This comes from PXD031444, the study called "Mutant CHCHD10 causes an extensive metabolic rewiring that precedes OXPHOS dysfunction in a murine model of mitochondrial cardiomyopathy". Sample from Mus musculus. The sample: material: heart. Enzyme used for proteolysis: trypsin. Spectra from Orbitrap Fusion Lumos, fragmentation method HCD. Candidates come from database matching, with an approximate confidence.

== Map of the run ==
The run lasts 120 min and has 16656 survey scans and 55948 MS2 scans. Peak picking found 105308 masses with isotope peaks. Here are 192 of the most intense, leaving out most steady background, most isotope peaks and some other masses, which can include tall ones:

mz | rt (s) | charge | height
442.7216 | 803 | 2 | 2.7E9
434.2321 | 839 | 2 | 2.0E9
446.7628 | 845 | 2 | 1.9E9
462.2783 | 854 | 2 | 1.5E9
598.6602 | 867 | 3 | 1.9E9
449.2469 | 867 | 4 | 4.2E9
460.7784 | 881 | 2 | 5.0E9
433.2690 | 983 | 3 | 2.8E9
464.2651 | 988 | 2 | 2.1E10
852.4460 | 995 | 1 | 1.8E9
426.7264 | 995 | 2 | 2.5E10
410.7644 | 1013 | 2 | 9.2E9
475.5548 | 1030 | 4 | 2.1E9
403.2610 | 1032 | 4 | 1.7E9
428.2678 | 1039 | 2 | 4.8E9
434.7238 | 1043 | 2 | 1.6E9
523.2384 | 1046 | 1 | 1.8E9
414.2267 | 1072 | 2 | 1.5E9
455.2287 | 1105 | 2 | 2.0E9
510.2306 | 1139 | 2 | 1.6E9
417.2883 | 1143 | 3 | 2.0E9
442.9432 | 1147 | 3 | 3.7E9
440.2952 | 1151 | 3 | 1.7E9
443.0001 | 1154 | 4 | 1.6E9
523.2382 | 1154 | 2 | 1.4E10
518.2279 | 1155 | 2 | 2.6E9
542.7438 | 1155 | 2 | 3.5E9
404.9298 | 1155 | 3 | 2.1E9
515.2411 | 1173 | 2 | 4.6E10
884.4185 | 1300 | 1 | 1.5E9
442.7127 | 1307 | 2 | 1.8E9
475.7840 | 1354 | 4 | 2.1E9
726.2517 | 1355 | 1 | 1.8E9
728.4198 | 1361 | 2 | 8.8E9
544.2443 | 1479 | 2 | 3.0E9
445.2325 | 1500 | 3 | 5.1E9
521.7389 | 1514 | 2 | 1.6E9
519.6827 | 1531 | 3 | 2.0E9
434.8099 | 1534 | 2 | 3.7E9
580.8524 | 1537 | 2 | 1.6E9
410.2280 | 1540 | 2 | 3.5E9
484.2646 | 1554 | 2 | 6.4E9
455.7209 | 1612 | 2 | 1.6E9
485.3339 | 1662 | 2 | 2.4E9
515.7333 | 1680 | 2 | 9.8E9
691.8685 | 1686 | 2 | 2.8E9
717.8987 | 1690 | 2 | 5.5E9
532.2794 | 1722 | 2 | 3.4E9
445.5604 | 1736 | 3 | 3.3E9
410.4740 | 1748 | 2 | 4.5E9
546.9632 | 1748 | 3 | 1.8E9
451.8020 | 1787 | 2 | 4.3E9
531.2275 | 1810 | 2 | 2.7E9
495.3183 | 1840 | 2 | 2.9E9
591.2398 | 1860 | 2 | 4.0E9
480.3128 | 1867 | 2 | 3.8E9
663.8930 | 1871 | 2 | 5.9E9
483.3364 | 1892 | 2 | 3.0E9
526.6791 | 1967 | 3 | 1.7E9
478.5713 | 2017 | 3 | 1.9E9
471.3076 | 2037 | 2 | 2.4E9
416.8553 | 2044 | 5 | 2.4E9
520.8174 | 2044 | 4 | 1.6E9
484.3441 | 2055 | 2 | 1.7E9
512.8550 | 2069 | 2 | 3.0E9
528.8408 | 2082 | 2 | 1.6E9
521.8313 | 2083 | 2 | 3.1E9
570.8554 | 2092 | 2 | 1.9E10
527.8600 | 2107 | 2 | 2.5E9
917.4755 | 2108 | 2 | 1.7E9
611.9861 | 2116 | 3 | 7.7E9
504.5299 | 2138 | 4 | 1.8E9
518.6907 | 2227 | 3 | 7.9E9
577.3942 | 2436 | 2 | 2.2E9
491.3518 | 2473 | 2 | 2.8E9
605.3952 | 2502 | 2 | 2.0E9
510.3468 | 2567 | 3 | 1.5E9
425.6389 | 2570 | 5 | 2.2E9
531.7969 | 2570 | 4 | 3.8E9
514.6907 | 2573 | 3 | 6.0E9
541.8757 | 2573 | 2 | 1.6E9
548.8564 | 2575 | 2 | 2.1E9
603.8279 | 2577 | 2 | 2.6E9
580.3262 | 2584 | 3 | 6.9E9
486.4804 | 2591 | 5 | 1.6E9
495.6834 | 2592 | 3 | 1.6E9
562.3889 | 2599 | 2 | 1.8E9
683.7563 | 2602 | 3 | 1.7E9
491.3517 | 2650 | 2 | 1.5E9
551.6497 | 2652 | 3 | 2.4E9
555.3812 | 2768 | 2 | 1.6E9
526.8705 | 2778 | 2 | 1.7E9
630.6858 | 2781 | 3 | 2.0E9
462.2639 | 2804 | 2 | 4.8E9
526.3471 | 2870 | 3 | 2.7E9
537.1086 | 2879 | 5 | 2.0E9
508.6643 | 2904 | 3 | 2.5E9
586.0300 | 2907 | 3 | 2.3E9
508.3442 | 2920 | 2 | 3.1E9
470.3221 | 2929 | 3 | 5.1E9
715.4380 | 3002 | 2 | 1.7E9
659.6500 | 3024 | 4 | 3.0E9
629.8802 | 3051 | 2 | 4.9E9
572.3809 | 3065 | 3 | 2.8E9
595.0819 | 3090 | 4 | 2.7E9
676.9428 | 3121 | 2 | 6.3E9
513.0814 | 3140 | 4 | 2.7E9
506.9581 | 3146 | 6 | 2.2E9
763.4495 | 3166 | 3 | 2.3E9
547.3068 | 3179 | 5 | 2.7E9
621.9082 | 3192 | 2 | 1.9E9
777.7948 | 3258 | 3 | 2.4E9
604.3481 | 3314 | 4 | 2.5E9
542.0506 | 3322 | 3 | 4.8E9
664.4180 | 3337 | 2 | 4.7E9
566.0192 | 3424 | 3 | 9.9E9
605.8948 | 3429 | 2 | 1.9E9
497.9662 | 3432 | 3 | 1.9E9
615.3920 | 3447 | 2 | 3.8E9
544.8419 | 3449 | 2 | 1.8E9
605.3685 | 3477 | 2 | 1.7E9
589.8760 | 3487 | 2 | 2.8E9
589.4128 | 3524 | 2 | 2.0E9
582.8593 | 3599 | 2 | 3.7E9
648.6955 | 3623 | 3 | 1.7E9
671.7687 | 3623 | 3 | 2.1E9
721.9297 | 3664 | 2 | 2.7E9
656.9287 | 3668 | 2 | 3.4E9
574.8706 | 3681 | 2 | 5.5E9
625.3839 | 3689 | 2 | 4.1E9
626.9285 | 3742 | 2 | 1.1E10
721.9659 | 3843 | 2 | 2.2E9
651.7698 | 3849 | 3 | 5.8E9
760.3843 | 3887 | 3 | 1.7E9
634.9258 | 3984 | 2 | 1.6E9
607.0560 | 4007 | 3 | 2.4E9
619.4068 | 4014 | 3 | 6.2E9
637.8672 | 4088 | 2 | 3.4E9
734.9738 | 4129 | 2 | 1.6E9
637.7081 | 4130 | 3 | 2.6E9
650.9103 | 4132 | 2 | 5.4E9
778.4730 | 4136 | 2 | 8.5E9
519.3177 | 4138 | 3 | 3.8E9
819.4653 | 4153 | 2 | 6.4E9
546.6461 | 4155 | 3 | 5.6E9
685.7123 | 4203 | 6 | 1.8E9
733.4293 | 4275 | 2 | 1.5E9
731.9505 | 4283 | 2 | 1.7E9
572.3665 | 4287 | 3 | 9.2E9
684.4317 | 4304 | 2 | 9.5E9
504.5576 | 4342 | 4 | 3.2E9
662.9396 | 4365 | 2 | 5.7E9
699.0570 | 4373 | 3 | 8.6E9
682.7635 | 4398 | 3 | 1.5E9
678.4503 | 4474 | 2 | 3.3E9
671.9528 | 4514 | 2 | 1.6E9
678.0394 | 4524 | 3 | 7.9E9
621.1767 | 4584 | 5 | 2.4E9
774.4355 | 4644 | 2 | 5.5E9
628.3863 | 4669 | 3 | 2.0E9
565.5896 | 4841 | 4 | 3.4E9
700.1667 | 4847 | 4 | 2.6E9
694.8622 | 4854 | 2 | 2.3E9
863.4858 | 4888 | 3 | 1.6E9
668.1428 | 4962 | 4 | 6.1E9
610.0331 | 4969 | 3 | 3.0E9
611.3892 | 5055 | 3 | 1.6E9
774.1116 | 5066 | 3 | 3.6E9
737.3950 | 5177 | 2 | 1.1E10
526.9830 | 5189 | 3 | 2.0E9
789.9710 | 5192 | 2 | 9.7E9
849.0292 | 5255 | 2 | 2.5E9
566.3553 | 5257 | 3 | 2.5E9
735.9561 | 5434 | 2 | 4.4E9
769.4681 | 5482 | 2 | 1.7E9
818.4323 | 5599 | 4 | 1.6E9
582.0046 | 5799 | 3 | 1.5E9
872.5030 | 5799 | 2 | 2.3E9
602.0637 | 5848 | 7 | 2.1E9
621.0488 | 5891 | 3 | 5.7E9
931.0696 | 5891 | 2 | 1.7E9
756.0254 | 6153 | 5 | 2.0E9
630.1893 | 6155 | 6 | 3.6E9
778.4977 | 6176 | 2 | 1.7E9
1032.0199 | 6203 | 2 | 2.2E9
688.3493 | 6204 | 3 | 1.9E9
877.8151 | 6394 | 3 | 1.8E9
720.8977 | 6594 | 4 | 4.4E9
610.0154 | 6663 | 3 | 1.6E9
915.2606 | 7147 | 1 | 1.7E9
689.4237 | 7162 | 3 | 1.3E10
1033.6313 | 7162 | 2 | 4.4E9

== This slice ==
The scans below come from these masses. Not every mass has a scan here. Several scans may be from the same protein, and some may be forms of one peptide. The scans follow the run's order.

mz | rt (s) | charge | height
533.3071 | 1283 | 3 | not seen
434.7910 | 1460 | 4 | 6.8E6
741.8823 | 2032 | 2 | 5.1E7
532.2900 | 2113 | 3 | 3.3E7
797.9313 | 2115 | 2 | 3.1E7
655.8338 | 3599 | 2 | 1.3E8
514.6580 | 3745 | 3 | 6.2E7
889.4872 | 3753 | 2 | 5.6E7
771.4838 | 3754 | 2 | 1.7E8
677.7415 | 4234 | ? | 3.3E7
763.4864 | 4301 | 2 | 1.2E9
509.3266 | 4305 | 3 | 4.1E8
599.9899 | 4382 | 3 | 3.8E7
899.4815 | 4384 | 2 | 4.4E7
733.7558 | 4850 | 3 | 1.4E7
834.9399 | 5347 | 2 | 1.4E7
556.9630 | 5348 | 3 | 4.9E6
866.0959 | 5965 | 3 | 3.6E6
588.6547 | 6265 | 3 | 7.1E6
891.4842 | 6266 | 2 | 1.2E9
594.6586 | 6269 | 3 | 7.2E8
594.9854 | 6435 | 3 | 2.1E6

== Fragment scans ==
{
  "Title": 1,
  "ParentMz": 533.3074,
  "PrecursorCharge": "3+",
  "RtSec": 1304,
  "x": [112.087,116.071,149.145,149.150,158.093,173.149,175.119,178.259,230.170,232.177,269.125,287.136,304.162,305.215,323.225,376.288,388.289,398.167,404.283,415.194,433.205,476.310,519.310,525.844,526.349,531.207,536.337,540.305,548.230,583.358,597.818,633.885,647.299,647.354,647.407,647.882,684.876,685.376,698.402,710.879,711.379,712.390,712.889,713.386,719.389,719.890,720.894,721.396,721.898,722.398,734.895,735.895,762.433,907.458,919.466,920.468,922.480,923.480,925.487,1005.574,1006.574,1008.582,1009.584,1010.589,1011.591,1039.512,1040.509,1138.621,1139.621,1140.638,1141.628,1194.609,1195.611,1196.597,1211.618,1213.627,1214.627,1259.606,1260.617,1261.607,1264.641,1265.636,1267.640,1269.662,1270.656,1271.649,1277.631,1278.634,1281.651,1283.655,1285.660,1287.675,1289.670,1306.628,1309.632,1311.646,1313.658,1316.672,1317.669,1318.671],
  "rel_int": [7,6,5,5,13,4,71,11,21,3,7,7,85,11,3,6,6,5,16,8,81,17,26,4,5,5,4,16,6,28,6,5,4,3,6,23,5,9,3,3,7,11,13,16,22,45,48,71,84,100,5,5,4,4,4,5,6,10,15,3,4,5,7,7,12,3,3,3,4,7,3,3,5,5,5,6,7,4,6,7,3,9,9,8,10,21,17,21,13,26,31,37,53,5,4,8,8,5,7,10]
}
Sequence: (+304.21)-VDK(+304.21)VDEER, 0.99
From: Troponin I, cardiac muscle (Tnni3, P48787)
Peak annotations: 112.09 = imm. R-NH3, 158.09 = y1-NH3, 175.12 = y1, 287.14 = y2-NH3, 304.16 = y2, 305.22 = cleaved tag, 376.29 = a1, 404.28 = b1, 415.19 = y3-H2O, 433.21 = y3, 476.31 = b3++, 519.31 = b2, 525.84 = b4++, 526.35 = b4++ isotope, 531.21 = y4-NH3, 540.31 = y6++, 548.23 = y4, 583.36 = b5++, 597.82 = y7++, 647.30 = y5, 647.41 = internal DK(+304.21)V, 647.88 = b6++, 762.43 = internal DK(+304.21)VD

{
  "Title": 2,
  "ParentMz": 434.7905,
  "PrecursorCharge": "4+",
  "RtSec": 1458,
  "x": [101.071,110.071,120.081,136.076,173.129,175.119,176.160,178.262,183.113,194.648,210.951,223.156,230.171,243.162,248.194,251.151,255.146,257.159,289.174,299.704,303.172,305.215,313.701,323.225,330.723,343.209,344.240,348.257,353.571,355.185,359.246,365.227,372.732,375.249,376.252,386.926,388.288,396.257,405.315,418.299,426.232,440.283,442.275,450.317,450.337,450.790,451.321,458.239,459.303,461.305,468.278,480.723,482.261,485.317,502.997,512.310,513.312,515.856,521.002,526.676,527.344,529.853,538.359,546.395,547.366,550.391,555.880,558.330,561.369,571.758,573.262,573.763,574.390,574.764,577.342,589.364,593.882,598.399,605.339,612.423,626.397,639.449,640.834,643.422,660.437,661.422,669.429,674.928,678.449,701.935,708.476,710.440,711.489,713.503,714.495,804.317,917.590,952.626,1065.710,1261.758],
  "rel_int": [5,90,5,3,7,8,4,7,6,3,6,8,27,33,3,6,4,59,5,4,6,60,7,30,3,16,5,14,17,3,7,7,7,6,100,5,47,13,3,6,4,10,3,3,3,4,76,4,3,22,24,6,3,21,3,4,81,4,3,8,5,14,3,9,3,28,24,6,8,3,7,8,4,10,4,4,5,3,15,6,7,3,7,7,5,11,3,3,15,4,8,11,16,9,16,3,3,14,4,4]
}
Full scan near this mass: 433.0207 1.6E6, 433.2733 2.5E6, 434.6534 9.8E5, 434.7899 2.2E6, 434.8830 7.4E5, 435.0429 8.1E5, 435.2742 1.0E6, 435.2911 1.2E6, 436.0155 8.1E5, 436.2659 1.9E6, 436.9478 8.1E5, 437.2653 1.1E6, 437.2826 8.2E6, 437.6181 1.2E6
Sequence: (+304.21)-AHLK(+304.21)QVK(+304.21), 0.99
From: Troponin I, cardiac muscle (Tnni3, P48787)
Peak annotations: 101.07 = imm. Q, 110.07 = imm. H, 223.16 = internal HL-CO, 251.15 = internal HL, 257.16 = b2++, 305.22 = cleaved tag, 313.70 = b3++, 348.26 = a1, 353.57 = b4+++, 376.25 = b1, 396.26 = b5+++, 451.32 = y1, 485.32 = a2, 513.31 = b2, 529.85 = b4++, 546.40 = internal LK(+304.21), 547.37 = y4-NH3++, 550.39 = y2, 555.88 = y4++, 561.37 = internal K(+304.21)Q, 593.88 = b5++, 598.40 = a3, 612.42 = y5++, 626.40 = b3, 643.42 = b6++, 660.44 = y3-H2O, 661.42 = y3-NH3, 678.45 = y3

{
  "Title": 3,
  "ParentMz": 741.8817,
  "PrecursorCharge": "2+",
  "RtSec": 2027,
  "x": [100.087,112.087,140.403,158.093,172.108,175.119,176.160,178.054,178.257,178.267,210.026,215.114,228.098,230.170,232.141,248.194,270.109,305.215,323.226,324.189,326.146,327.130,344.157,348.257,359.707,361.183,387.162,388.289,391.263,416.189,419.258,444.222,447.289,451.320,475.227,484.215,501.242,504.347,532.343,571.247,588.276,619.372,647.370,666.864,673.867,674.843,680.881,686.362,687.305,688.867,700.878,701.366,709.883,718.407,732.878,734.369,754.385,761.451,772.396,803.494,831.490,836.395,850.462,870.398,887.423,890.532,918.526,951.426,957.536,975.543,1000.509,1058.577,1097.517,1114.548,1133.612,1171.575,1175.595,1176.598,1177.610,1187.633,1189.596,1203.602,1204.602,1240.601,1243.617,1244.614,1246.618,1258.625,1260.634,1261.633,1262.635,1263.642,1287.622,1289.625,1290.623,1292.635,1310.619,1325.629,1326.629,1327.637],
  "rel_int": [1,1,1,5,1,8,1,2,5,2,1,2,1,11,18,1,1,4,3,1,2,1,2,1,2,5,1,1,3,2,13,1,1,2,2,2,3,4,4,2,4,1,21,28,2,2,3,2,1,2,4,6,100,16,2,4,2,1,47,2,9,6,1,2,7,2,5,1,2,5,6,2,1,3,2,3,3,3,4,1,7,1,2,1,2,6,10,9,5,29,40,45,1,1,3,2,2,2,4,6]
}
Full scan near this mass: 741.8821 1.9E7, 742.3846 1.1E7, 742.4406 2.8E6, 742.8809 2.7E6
Sequence: (+304.21)-NIDALSGM(+15.99)EGR, 0.99
From: Troponin I, cardiac muscle (Tnni3, P48787)
Peak annotations: 112.09 = imm. R-NH3, 158.09 = y1-NH3, 175.12 = y1, 215.11 = y2-NH3, 232.14 = y2, 305.22 = cleaved tag, 344.16 = y3-NH3, 361.18 = y3, 391.26 = a1, 419.26 = b1, 444.22 = y4-CH4SO, 501.24 = y5-CH4SO, 504.35 = a2, 532.34 = b2, 588.28 = y6-CH4SO, 619.37 = a3, 647.37 = b3, 709.88 = p-CH4SO++, 718.41 = b4, 732.88 = p-H2O++, 772.40 = y8-CH4SO, 803.49 = a5, 831.49 = b5, 836.40 = y8, 887.42 = y9-CH4SO, 890.53 = a6, 918.53 = b6, 951.43 = y9, 957.54 = b7-H2O, 975.54 = b7, 1000.51 = y10-CH4SO, 1058.58 = b8-CH4SO, 1290.62 = b10-H2O

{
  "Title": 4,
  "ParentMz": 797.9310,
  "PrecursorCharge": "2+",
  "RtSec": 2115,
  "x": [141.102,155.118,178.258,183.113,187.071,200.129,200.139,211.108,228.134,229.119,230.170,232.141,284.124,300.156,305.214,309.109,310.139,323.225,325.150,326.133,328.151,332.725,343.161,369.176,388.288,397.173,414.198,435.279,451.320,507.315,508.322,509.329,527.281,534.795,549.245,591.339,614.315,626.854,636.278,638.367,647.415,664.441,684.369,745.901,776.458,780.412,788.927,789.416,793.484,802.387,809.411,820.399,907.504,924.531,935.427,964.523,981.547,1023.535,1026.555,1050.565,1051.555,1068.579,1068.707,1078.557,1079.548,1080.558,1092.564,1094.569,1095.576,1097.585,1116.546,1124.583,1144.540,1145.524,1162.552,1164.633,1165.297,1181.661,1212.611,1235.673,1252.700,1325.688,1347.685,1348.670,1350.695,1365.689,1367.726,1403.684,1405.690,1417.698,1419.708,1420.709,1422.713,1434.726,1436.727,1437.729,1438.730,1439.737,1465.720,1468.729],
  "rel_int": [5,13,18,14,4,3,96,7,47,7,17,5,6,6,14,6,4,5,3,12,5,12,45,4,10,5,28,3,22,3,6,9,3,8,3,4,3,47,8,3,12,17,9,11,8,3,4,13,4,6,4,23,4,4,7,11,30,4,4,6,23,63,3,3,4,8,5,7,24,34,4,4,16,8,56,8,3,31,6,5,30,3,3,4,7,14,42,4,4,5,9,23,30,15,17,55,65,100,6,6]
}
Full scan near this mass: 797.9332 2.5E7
Sequence: NIDALSGMEGRK(+304.21), 0.99
From: Troponin I, cardiac muscle (Tnni3, P48787)
Peak annotations: 187.07 = internal DA, 200.14 = a2, 211.11 = b2-NH3, 228.13 = b2, 229.12 = internal ID, 300.16 = internal IDA, 305.21 = cleaved tag, 325.15 = b3-H2O, 326.13 = b3-NH3, 343.16 = b3, 397.17 = b4-NH3, 414.20 = b4, 451.32 = y1, 527.28 = b5, 534.80 = y7++, 591.34 = y8++, 614.32 = b6, 626.85 = y9++, 647.42 = y3-NH3, 664.44 = y3, 684.37 = y10++, 776.46 = y4-NH3, 788.93 = p-H2O++, 789.42 = p-NH3++, 793.48 = y4, 907.50 = y5-NH3, 924.53 = y5, 964.52 = y6-NH3, 981.55 = y6, 1050.57 = y7-H2O, 1051.56 = y7-NH3, 1068.58 = y7, 1116.55 = a11, 1144.54 = b11, 1164.63 = y8-NH3, 1181.66 = y8, 1235.67 = y9-NH3, 1252.70 = y9, 1350.70 = y10-NH3, 1367.73 = y10

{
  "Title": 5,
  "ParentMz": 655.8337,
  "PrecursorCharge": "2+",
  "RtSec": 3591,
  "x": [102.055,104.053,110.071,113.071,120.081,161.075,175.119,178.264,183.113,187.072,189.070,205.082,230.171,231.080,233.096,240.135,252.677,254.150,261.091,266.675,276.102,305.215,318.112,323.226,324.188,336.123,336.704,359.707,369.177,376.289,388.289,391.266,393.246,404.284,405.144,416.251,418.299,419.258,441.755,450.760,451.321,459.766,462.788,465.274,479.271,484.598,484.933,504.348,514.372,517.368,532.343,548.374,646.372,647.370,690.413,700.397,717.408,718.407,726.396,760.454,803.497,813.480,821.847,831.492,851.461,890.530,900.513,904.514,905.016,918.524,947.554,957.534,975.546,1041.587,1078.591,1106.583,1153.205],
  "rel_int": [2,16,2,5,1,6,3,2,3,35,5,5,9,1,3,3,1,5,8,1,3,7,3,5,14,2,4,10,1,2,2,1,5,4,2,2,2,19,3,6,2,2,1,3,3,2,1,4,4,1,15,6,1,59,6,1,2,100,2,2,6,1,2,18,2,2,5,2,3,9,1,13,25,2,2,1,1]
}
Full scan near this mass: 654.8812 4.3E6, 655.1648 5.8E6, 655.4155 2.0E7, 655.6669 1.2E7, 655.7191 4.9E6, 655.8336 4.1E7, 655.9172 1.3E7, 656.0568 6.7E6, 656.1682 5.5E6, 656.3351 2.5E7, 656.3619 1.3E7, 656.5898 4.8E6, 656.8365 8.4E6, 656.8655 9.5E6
Against scan 3, the neutral mass is about 172.10 Da lighter. Recurring here: that scan's b1, b2, b3, b4, b5, b6 and b7.
Sequence: (+304.21)-NIDALSGMEG, 0.99
From: Troponin I, cardiac muscle (Tnni3, P48787)
Peak annotations: 102.06 = imm. E, 104.05 = imm. M, 161.08 = internal GM-CO, 187.07 = y2-H2O, 189.07 = internal GM, 205.08 = y2, 233.10 = internal ME-CO, 261.09 = internal ME, 276.10 = internal SGM, 305.22 = cleaved tag, 318.11 = y3-H2O, 336.12 = y3, 391.27 = a1, 405.14 = internal SGME, 419.26 = b1, 504.35 = a2, 532.34 = b2, 647.37 = b3, 690.41 = a4, 700.40 = b4-H2O, 718.41 = b4, 803.50 = a5, 813.48 = b5-H2O, 831.49 = b5, 890.53 = a6, 900.51 = b6-H2O, 918.52 = b6, 947.55 = a7, 957.53 = b7-H2O, 975.55 = b7, 1078.59 = a8, 1106.58 = b8

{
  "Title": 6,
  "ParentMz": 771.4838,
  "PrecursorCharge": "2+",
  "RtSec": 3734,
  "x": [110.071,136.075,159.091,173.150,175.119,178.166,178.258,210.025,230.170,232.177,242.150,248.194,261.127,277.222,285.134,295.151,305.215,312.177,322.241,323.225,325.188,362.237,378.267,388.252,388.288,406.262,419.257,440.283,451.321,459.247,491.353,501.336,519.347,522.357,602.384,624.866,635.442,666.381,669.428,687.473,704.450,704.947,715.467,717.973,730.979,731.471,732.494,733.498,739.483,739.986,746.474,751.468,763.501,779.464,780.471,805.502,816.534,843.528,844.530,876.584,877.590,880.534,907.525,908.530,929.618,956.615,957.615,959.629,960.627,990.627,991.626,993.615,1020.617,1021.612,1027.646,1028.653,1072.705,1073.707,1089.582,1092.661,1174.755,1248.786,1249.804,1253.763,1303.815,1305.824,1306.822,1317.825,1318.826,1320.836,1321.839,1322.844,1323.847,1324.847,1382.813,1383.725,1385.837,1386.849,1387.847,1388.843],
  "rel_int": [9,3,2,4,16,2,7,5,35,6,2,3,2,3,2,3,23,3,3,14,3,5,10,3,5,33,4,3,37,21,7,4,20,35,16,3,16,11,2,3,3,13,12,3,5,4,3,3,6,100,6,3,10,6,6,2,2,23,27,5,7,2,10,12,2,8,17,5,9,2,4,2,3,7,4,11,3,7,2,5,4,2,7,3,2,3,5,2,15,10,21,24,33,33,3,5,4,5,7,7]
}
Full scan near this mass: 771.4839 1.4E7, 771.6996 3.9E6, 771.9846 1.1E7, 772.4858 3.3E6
Sequence: (+304.21)-TLM(+15.99)LQIAK(+304.21), 0.99
From: Troponin I, cardiac muscle (Tnni3, P48787)
Peak annotations: 305.22 = cleaved tag, 378.27 = a1, 406.26 = b1, 451.32 = y1, 491.35 = a2, 501.34 = b2-H2O, 519.35 = b2, 522.36 = y2, 602.38 = b3-CH4SO, 635.44 = y3, 666.38 = b3, 715.47 = b4-CH4SO, 739.48 = p-CH4SO++, 746.47 = y4-NH3, 751.47 = a4, 763.50 = y4, 779.46 = b4, 843.53 = b5-CH4SO, 876.58 = y5, 907.53 = b5, 956.62 = b6-CH4SO, 1020.62 = b6, 1027.65 = b7-CH4SO, 1072.71 = y7-CH4SO

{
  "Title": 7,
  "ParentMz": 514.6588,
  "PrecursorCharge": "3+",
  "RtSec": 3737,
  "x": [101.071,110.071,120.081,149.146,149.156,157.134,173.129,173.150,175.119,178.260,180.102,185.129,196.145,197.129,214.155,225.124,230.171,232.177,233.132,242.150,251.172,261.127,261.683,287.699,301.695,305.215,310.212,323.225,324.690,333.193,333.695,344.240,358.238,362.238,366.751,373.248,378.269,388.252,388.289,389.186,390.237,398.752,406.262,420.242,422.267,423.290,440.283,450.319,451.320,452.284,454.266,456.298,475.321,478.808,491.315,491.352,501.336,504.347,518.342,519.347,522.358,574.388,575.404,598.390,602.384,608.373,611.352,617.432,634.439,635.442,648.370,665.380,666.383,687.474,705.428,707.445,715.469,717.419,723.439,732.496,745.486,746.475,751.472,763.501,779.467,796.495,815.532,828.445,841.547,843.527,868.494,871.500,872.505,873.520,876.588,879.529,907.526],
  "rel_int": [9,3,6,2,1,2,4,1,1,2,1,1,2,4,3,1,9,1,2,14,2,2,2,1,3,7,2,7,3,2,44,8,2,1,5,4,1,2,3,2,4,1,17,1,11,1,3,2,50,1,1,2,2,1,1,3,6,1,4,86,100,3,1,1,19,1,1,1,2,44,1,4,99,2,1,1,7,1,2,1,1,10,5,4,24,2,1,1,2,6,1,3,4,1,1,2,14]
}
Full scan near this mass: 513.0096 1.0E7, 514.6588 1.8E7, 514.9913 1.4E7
Same neutral mass as scan 6, in a different charge state and at about the same time. Recurring here: that scan's b3, b4, b5, y1, y2, y3, y4 and y5.
Sequence: (+304.21)-TLM(+15.99)LQIAK(+304.21), 0.99
From: Troponin I, cardiac muscle (Tnni3, P48787)
Peak annotations: 101.07 = imm. Q, 157.13 = internal IA-CO, 185.13 = internal IA, 214.16 = internal LQ-CO, 233.13 = internal LM(+15.99)-CO, 242.15 = internal LQ, 261.13 = internal LM(+15.99), 261.68 = y2++, 305.22 = cleaved tag, 378.27 = a1, 389.19 = internal M(+15.99)LQ, 406.26 = b1, 451.32 = y1, 491.35 = a2, 501.34 = b2-H2O, 504.35 = y2-H2O, 519.35 = b2, 522.36 = y2, 602.38 = b3-CH4SO, 617.43 = y3-H2O, 635.44 = y3, 648.37 = b3-H2O, 666.38 = b3, 715.47 = b4-CH4SO, 745.49 = y4-H2O, 746.48 = y4-NH3, 751.47 = a4, 763.50 = y4, 779.47 = b4, 843.53 = b5-CH4SO, 876.59 = y5, 879.53 = a5, 907.53 = b5

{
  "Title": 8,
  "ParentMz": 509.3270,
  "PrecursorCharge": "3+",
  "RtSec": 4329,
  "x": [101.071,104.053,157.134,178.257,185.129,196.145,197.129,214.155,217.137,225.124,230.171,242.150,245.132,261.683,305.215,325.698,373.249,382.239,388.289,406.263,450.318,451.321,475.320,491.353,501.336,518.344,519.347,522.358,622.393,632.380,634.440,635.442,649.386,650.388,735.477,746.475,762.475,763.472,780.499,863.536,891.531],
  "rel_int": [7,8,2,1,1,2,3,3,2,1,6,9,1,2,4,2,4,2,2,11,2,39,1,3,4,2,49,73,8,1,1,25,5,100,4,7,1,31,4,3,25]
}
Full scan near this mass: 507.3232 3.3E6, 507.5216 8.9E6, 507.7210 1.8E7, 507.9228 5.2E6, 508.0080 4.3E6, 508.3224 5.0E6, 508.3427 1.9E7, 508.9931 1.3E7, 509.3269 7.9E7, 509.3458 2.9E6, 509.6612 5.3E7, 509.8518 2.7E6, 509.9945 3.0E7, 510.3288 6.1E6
Compared with scan 6, this peptide measures about 15.99 Da lighter. Recurring here: scan 6's b1, b2, y1, y2 and y3. Moved by the same mass: scan 6's b3 to 650.39, b4 to 763.47, b5 to 891.53.
Sequence: (+304.21)-TLMLQIAK(+304.21), 0.99
From: Troponin I, cardiac muscle (Tnni3, P48787)
Peak annotations: 101.07 = imm. Q, 104.05 = imm. M, 157.13 = internal IA-CO, 185.13 = internal IA, 214.16 = internal LQ-CO, 217.14 = internal LM-CO, 242.15 = internal LQ, 245.13 = internal LM, 261.68 = y2++, 305.22 = cleaved tag, 406.26 = b1, 451.32 = y1, 491.35 = a2, 501.34 = b2-H2O, 519.35 = b2, 522.36 = y2, 622.39 = a3, 632.38 = b3-H2O, 635.44 = y3, 650.39 = b3, 735.48 = a4, 746.48 = y4-NH3, 763.47 = b4, 863.54 = a5, 891.53 = b5

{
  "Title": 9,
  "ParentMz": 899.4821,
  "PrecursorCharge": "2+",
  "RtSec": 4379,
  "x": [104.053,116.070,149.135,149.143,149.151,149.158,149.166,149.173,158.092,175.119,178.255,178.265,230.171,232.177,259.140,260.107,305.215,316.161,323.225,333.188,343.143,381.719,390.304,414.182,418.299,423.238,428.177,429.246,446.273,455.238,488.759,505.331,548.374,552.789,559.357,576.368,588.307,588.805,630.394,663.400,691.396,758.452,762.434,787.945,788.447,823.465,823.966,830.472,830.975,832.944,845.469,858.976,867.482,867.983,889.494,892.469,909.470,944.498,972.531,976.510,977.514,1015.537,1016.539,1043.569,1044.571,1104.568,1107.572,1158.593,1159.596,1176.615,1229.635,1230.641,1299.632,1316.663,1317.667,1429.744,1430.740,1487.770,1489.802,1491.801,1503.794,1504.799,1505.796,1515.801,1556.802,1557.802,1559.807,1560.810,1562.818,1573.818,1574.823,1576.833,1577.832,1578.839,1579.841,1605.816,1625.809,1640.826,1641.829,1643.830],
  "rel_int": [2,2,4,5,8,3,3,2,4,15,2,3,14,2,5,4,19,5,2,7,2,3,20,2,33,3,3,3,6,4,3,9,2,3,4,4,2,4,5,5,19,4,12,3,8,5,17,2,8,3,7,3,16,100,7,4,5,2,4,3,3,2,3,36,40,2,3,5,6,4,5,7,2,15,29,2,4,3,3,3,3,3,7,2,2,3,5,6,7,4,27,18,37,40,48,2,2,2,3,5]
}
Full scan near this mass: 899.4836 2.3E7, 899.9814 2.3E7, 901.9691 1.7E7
Sequence: (+304.21)-ISADAM(+15.99)MQALLGTR, 0.99
From: Troponin I, cardiac muscle (Tnni3, P48787)
Peak annotations: 104.05 = imm. M, 158.09 = y1-NH3, 175.12 = y1, 259.14 = y2-NH3, 305.22 = cleaved tag, 316.16 = y3-NH3, 333.19 = y3, 390.30 = a1, 418.30 = b1, 429.25 = y4-NH3, 446.27 = y4, 505.33 = b2, 548.37 = a3, 559.36 = y5, 576.37 = b3, 630.39 = y6, 663.40 = a4, 691.40 = b4, 758.45 = y7, 762.43 = b5, 845.47 = b6-CH4SO, 867.48 = p-CH4SO++, 889.49 = y8, 909.47 = b6, 972.53 = y9-CH4SO, 976.51 = b7-CH4SO, 977.51 = b7-CH4SO isotope, 1043.57 = y10-CH4SO, 1044.57 = y10-CH4SO isotope, 1104.57 = b8-CH4SO, 1107.57 = y10, 1158.59 = y11-CH4SO, 1159.60 = y11-CH4SO isotope, 1229.64 = y12-CH4SO, 1230.64 = y12-CH4SO isotope, 1316.66 = y13-CH4SO

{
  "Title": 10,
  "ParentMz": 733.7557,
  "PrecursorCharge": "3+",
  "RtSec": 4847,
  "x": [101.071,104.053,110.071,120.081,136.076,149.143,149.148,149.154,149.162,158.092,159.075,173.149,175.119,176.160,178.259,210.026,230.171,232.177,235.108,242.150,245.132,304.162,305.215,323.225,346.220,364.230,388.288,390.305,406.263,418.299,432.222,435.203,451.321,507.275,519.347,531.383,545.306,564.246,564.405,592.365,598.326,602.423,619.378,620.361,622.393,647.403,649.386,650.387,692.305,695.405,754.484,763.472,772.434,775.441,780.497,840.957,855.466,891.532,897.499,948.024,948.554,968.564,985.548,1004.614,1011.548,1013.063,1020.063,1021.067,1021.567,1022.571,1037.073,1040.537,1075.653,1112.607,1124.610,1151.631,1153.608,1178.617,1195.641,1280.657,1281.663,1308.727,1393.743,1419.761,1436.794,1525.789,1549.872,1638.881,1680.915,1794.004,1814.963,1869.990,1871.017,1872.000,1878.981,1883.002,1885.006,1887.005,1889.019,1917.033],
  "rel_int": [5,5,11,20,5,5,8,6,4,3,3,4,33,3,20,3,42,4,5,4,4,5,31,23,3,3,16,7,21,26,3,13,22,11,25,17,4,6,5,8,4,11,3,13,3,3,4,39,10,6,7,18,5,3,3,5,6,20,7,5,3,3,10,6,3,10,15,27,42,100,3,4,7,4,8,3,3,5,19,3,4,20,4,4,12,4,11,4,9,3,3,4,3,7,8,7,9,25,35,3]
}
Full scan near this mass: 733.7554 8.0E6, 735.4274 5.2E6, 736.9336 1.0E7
Relative to scan 8, the neutral mass is about 673.29 Da heavier. Recurring here: scan 8's b1, b2, b3, b4 and b5. Moved by the same mass, divided by the ion's charge: that scan's y1 to 1124.61 (y6 here), y2 to 1195.64 (y7 here), y2++ to 598.33 (y7++ here), y3 to 1308.73 (y8 here).
Sequence: (+304.21)-TLMLQIAK(+304.21)QEMER, 0.99
From: Troponin I, cardiac muscle (Tnni3, P48787)
Peak annotations: 101.07 = imm. Q, 104.05 = imm. M, 158.09 = y1-NH3, 175.12 = y1, 304.16 = y2, 305.22 = cleaved tag, 406.26 = b1, 435.20 = y3, 519.35 = b2, 564.25 = y4, 598.33 = y7++, 622.39 = a3, 650.39 = b3, 692.31 = y5, 754.48 = b8++, 763.47 = b4, 775.44 = y10++, 840.96 = y11++, 891.53 = b5, 897.50 = y12++, 948.55 = b11++, 1004.61 = b6, 1075.65 = b7, 1124.61 = y6, 1178.62 = y7-NH3, 1195.64 = y7, 1308.73 = y8, 1419.76 = y9-NH3, 1436.79 = y9, 1549.87 = y10, 1680.92 = y11, 1794.00 = y12

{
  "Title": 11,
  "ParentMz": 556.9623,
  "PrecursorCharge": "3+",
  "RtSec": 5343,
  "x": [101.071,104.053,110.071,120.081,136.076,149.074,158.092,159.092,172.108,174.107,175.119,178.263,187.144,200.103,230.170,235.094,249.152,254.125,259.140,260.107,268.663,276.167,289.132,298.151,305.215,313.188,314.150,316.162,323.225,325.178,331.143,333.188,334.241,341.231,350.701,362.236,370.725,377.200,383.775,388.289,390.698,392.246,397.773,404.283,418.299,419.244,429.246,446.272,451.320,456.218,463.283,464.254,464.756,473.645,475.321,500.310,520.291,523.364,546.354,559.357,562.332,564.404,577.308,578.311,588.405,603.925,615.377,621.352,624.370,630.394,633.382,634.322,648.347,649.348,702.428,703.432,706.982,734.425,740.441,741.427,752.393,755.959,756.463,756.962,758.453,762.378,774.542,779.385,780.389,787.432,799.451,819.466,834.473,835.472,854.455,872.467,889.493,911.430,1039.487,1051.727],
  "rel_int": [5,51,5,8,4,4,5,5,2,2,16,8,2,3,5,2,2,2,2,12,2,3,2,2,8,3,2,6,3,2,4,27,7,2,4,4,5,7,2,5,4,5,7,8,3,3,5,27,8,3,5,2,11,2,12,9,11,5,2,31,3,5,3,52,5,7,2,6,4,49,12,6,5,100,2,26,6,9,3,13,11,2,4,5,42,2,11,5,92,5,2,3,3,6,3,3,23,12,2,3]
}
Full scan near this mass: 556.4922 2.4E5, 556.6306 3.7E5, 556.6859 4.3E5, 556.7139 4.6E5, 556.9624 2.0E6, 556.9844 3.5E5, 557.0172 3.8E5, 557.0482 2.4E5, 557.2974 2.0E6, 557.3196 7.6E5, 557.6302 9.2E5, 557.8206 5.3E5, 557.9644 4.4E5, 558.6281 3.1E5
Against scan 9, the neutral mass is about 129.08 Da lighter. Recurring here: that scan's y1, y3, y4, y5, y6, y7 and y8. Moved by the same mass: that scan's b6 to 780.39 (b5 here).
Sequence: (+304.21)-SADAMMQALLGTR, 0.99
From: Troponin I, cardiac muscle (Tnni3, P48787)
Peak annotations: 101.07 = imm. Q, 104.05 = imm. M, 158.09 = y1-NH3, 172.11 = internal QA-CO, 175.12 = y1, 200.10 = internal QA, 259.14 = y2-NH3, 260.11 = internal MQ, 276.17 = y2, 305.22 = cleaved tag, 313.19 = internal QAL, 316.16 = y3-NH3, 331.14 = internal MQA, 333.19 = y3, 370.73 = y7-H2O++, 392.25 = b1, 429.25 = y4-NH3, 446.27 = y4, 463.28 = b2, 559.36 = y5, 578.31 = b3, 621.35 = a4, 630.39 = y6, 649.35 = b4, 740.44 = y7-H2O, 741.43 = y7-NH3, 752.39 = a5, 758.45 = y7, 762.38 = b5-H2O, 780.39 = b5, 872.47 = y8-NH3, 889.49 = y8, 911.43 = b6, 1039.49 = b7

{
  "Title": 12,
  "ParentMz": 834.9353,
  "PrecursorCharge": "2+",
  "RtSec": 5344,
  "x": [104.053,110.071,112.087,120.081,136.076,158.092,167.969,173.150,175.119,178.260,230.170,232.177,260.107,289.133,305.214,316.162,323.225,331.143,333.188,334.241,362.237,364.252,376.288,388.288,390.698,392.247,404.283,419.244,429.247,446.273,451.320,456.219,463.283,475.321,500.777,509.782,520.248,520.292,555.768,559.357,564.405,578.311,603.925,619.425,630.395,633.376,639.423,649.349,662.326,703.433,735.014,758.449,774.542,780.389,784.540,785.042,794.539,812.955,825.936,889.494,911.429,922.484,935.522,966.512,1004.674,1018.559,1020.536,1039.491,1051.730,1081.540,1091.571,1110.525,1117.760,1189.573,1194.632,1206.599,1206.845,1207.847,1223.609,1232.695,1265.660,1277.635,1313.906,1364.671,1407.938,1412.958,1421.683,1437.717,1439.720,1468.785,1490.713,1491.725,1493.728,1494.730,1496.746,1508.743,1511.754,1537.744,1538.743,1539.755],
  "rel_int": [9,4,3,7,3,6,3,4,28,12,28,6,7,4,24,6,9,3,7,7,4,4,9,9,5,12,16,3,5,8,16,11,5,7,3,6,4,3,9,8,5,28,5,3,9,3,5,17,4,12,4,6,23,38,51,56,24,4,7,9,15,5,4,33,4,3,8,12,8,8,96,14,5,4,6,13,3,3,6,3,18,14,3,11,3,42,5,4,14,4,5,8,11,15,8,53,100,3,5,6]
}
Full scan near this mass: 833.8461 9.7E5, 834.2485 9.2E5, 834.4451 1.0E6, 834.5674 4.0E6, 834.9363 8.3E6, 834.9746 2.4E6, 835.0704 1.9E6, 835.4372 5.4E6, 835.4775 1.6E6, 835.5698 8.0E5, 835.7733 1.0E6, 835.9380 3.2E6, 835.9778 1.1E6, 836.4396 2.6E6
The same neutral mass as scan 11, in a different charge state and at about the same time. Shared peaks include scan 11's b7, y1, y3, y4, y5, y6, y7 and y8.
Sequence: (+304.21)-SADAMMQALLGTR, 0.90
From: Troponin I, cardiac muscle (Tnni3, P48787)
Peak annotations: 104.05 = imm. M, 112.09 = imm. R-NH3, 158.09 = y1-NH3, 175.12 = y1, 305.21 = cleaved tag, 316.16 = y3-NH3, 331.14 = internal MQA, 333.19 = y3, 364.25 = a1, 392.25 = b1, 429.25 = y4-NH3, 446.27 = y4, 463.28 = b2, 559.36 = y5, 578.31 = b3, 630.40 = y6, 649.35 = b4, 758.45 = y7, 780.39 = b5, 825.94 = p-H2O++, 889.49 = y8, 911.43 = b6, 1020.54 = y9, 1039.49 = b7, 1091.57 = y10, 1110.53 = b8, 1189.57 = y11-NH3, 1206.60 = y11, 1223.61 = b9, 1277.64 = y12

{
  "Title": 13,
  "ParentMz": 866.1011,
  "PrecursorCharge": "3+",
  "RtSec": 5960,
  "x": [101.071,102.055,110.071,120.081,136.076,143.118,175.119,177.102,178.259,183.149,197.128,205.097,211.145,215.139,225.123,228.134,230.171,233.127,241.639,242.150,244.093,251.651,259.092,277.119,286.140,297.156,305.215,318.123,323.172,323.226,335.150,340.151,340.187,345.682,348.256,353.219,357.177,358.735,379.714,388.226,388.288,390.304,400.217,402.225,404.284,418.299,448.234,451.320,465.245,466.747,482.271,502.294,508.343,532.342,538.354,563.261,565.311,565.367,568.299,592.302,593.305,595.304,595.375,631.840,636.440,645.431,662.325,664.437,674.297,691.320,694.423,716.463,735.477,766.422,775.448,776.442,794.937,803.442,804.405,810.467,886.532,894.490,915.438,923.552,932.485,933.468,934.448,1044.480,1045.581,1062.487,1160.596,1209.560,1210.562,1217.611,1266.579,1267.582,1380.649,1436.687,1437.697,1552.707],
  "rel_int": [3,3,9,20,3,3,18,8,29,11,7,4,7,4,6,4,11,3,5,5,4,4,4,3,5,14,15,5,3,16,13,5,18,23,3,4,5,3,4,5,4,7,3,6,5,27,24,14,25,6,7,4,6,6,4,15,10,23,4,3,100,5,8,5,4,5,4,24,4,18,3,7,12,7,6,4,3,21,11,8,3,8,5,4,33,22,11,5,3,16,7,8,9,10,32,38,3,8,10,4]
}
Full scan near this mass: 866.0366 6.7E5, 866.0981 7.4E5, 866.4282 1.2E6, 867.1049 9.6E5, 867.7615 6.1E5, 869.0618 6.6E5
Sequence: (+304.21)-C(+57.02)QPLELDGLGFEELQDLC(+57.02)R, 0.90
From: Troponin I, cardiac muscle (Tnni3, P48787)
Peak annotations: 101.07 = imm. Q, 102.06 = imm. E, 120.08 = imm. F, 175.12 = y1, 177.10 = internal GF-CO, 183.15 = internal PL-CO, 205.10 = internal GF, 211.15 = internal PL, 228.13 = internal GLG, 242.15 = internal LQ, 244.09 = internal QD, 259.09 = internal EE, 277.12 = internal FE, 286.14 = internal LDG, 305.22 = cleaved tag, 318.12 = y2-NH3, 335.15 = y2, 340.19 = internal PLE, 357.18 = internal LQD, 448.23 = y3, 465.25 = b1, 563.26 = y4, 565.31 = a2, 568.30 = internal PLELD, 593.31 = b2, 674.30 = y5-NH3, 691.32 = y5, 775.45 = a4, 803.44 = b4, 804.41 = y6, 915.44 = y7-H2O, 932.49 = b5, 1044.48 = y8-H2O, 1062.49 = y8, 1160.60 = b7, 1209.56 = y9, 1210.56 = y9 isotope, 1217.61 = b8, 1266.58 = y10, 1267.58 = y10 isotope, 1436.69 = y12, 1437.70 = y12 isotope

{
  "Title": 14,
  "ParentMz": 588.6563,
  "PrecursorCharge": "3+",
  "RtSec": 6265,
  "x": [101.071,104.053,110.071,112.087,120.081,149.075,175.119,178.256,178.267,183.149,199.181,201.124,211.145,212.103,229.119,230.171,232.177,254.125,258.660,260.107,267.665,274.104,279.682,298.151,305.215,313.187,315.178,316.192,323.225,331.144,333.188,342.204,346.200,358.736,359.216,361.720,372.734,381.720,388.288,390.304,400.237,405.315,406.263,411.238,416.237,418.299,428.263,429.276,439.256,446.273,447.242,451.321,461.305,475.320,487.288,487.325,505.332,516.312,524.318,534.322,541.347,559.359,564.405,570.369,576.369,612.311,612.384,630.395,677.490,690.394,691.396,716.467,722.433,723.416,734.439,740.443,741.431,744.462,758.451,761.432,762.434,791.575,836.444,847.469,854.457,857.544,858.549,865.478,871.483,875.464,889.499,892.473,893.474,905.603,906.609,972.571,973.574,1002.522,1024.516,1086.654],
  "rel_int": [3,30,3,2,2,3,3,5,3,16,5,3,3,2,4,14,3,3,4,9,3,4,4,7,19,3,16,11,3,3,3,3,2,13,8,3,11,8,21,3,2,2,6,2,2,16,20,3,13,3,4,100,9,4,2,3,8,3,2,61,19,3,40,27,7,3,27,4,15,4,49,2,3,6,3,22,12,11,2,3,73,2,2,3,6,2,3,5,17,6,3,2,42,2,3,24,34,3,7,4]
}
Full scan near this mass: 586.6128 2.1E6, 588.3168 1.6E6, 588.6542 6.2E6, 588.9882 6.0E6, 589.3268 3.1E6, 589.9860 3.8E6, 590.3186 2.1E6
Sequence: unknown

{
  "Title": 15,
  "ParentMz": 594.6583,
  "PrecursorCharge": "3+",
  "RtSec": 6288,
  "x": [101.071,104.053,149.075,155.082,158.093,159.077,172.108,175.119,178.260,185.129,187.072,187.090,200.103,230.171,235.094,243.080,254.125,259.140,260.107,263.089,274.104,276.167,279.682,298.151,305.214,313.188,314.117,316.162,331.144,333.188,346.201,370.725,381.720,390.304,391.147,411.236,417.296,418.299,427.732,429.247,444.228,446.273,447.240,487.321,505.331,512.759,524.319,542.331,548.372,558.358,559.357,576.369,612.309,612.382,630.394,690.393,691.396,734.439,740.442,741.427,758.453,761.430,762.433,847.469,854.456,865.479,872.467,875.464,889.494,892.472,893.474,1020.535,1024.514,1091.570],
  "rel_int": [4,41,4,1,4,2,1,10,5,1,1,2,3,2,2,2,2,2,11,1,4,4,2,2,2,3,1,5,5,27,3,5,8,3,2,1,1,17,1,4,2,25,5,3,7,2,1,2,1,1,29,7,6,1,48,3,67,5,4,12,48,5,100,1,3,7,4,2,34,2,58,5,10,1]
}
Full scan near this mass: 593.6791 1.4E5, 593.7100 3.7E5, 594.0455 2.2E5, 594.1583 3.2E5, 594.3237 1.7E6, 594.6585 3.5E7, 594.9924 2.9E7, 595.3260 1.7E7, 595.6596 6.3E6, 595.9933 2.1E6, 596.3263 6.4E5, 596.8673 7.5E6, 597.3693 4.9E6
Compared with scan 9, the neutral mass is about 16.00 Da lighter. Shared peaks include scan 9's b5, y1, y3, y4, y5, y6, y7 and y8. Moved by the same mass: scan 9's b6 to 893.47, y10 to 1091.57.
Sequence: (+304.21)-ISADAMMQALLGTR, 0.99
From: Troponin I, cardiac muscle (Tnni3, P48787)
Peak annotations: 101.07 = imm. Q, 104.05 = imm. M, 158.09 = y1-NH3, 159.08 = internal SA, 172.11 = internal QA-CO, 175.12 = y1, 185.13 = internal AL, 187.07 = internal AD, 200.10 = internal QA, 235.09 = internal MM-CO, 259.14 = y2-NH3, 260.11 = internal MQ, 263.09 = internal MM, 274.10 = internal SAD, 276.17 = y2, 305.21 = cleaved tag, 313.19 = internal QAL, 316.16 = y3-NH3, 331.14 = internal MQA, 333.19 = y3, 370.73 = y7-H2O++, 390.30 = a1, 391.15 = internal MMQ, 418.30 = b1, 429.25 = y4-NH3, 444.23 = internal MQAL, 446.27 = y4, 487.32 = b2-H2O, 505.33 = b2, 542.33 = y5-NH3, 548.37 = a3, 558.36 = b3-H2O, 559.36 = y5, 576.37 = b3, 612.38 = y6-H2O, 630.39 = y6, 691.40 = b4, 734.44 = a5, 740.44 = y7-H2O, 741.43 = y7-NH3, 758.45 = y7, 762.43 = b5, 865.48 = a6, 872.47 = y8-NH3, 875.46 = b6-H2O, 889.49 = y8, 893.47 = b6, 1020.54 = y9, 1024.51 = b7, 1091.57 = y10

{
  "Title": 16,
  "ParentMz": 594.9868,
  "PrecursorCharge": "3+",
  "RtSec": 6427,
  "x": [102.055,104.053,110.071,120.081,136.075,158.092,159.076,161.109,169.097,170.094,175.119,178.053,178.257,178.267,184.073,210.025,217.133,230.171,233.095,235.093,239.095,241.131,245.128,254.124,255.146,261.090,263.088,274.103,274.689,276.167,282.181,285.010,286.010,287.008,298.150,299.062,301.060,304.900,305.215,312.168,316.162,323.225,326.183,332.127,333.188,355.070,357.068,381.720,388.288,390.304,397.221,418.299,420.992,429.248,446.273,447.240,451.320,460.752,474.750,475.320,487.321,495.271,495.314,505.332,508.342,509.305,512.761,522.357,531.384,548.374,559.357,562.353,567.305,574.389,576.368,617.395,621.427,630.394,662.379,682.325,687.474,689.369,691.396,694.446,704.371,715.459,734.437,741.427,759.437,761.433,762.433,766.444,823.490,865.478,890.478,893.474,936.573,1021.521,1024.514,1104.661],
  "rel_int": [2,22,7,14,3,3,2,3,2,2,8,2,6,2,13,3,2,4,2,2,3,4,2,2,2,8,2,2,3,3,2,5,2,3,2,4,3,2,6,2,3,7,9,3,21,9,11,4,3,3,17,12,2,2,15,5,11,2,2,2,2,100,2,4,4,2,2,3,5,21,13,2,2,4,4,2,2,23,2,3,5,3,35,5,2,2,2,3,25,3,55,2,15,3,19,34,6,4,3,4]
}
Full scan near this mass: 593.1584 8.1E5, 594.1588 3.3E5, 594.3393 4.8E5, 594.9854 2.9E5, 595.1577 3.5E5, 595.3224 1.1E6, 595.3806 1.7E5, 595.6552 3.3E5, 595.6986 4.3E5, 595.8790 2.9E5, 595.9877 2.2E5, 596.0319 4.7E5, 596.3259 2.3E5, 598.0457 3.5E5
Compared with scan 15, this peptide measures about 0.99 Da heavier. Shared peaks include scan 15's b6, b7, y1, y2, y3, y4, y5 and y6. Moved by the same mass: scan 15's y7 to 759.44, y8 to 890.48, y9 to 1021.52.
Sequence: (+304.21)-ISADAMMQ(+0.98)ALLGTR, 0.99
From: Troponin I, cardiac muscle (Tnni3, P48787)
Peak annotations: 104.05 = imm. M, 158.09 = y1-NH3, 159.08 = internal SA, 175.12 = y1, 233.10 = internal MQ(+0.98)-CO, 235.09 = internal MM-CO, 261.09 = internal MQ(+0.98), 263.09 = internal MM, 274.10 = internal SAD, 276.17 = y2, 305.22 = cleaved tag, 316.16 = y3-NH3, 332.13 = internal MQ(+0.98)A, 333.19 = y3, 390.30 = a1, 418.30 = b1, 429.25 = y4-NH3, 446.27 = y4, 487.32 = b2-H2O, 505.33 = b2, 548.37 = a3, 559.36 = y5, 576.37 = b3, 630.39 = y6, 691.40 = b4, 734.44 = a5, 741.43 = y7-H2O, 759.44 = y7, 762.43 = b5, 865.48 = a6, 890.48 = y8, 893.47 = b6, 1021.52 = y9, 1024.51 = b7

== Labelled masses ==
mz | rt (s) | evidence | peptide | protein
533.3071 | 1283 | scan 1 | (+304.21)-VDK(+304.21)VDEER | Tnni3
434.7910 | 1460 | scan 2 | (+304.21)-AHLK(+304.21)QVK(+304.21) | Tnni3
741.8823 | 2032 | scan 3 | (+304.21)-NIDALSGM(+15.99)EGR | Tnni3
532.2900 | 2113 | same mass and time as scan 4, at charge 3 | NIDALSGMEGRK(+304.21) | Tnni3
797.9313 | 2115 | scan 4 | NIDALSGMEGRK(+304.21) | Tnni3
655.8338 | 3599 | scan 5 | (+304.21)-NIDALSGMEG | Tnni3
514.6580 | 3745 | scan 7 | (+304.21)-TLM(+15.99)LQIAK(+304.21) | Tnni3
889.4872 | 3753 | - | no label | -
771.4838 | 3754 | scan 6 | (+304.21)-TLM(+15.99)LQIAK(+304.21) | Tnni3
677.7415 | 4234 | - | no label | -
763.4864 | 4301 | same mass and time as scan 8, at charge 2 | (+304.21)-TLMLQIAK(+304.21) | Tnni3
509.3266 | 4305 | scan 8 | (+304.21)-TLMLQIAK(+304.21) | Tnni3
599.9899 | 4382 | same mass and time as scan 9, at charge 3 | (+304.21)-ISADAM(+15.99)MQALLGTR | Tnni3
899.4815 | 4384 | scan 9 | (+304.21)-ISADAM(+15.99)MQALLGTR | Tnni3
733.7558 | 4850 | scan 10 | (+304.21)-TLMLQIAK(+304.21)QEMER | Tnni3
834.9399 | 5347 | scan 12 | (+304.21)-SADAMMQALLGTR | Tnni3
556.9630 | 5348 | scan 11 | (+304.21)-SADAMMQALLGTR | Tnni3
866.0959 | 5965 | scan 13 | (+304.21)-C(+57.02)QPLELDGLGFEELQDLC(+57.02)R | Tnni3
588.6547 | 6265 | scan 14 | no label | -
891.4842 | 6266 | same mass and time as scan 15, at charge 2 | (+304.21)-ISADAMMQALLGTR | Tnni3
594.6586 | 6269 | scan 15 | (+304.21)-ISADAMMQALLGTR | Tnni3
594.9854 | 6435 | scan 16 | (+304.21)-ISADAMMQ(+0.98)ALLGTR | Tnni3

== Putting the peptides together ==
- Scans 1, 2, 3, 4, 5, 6, 7, 8, 9, 10, 11, 12, 13, 15 and 16: 10 peptides of Troponin I, cardiac muscle (Tnni3, P48787). These scans cover residues 52-64, 81-99, 105-112, 150-163, 172-178 and 195-206 of its 211 residues.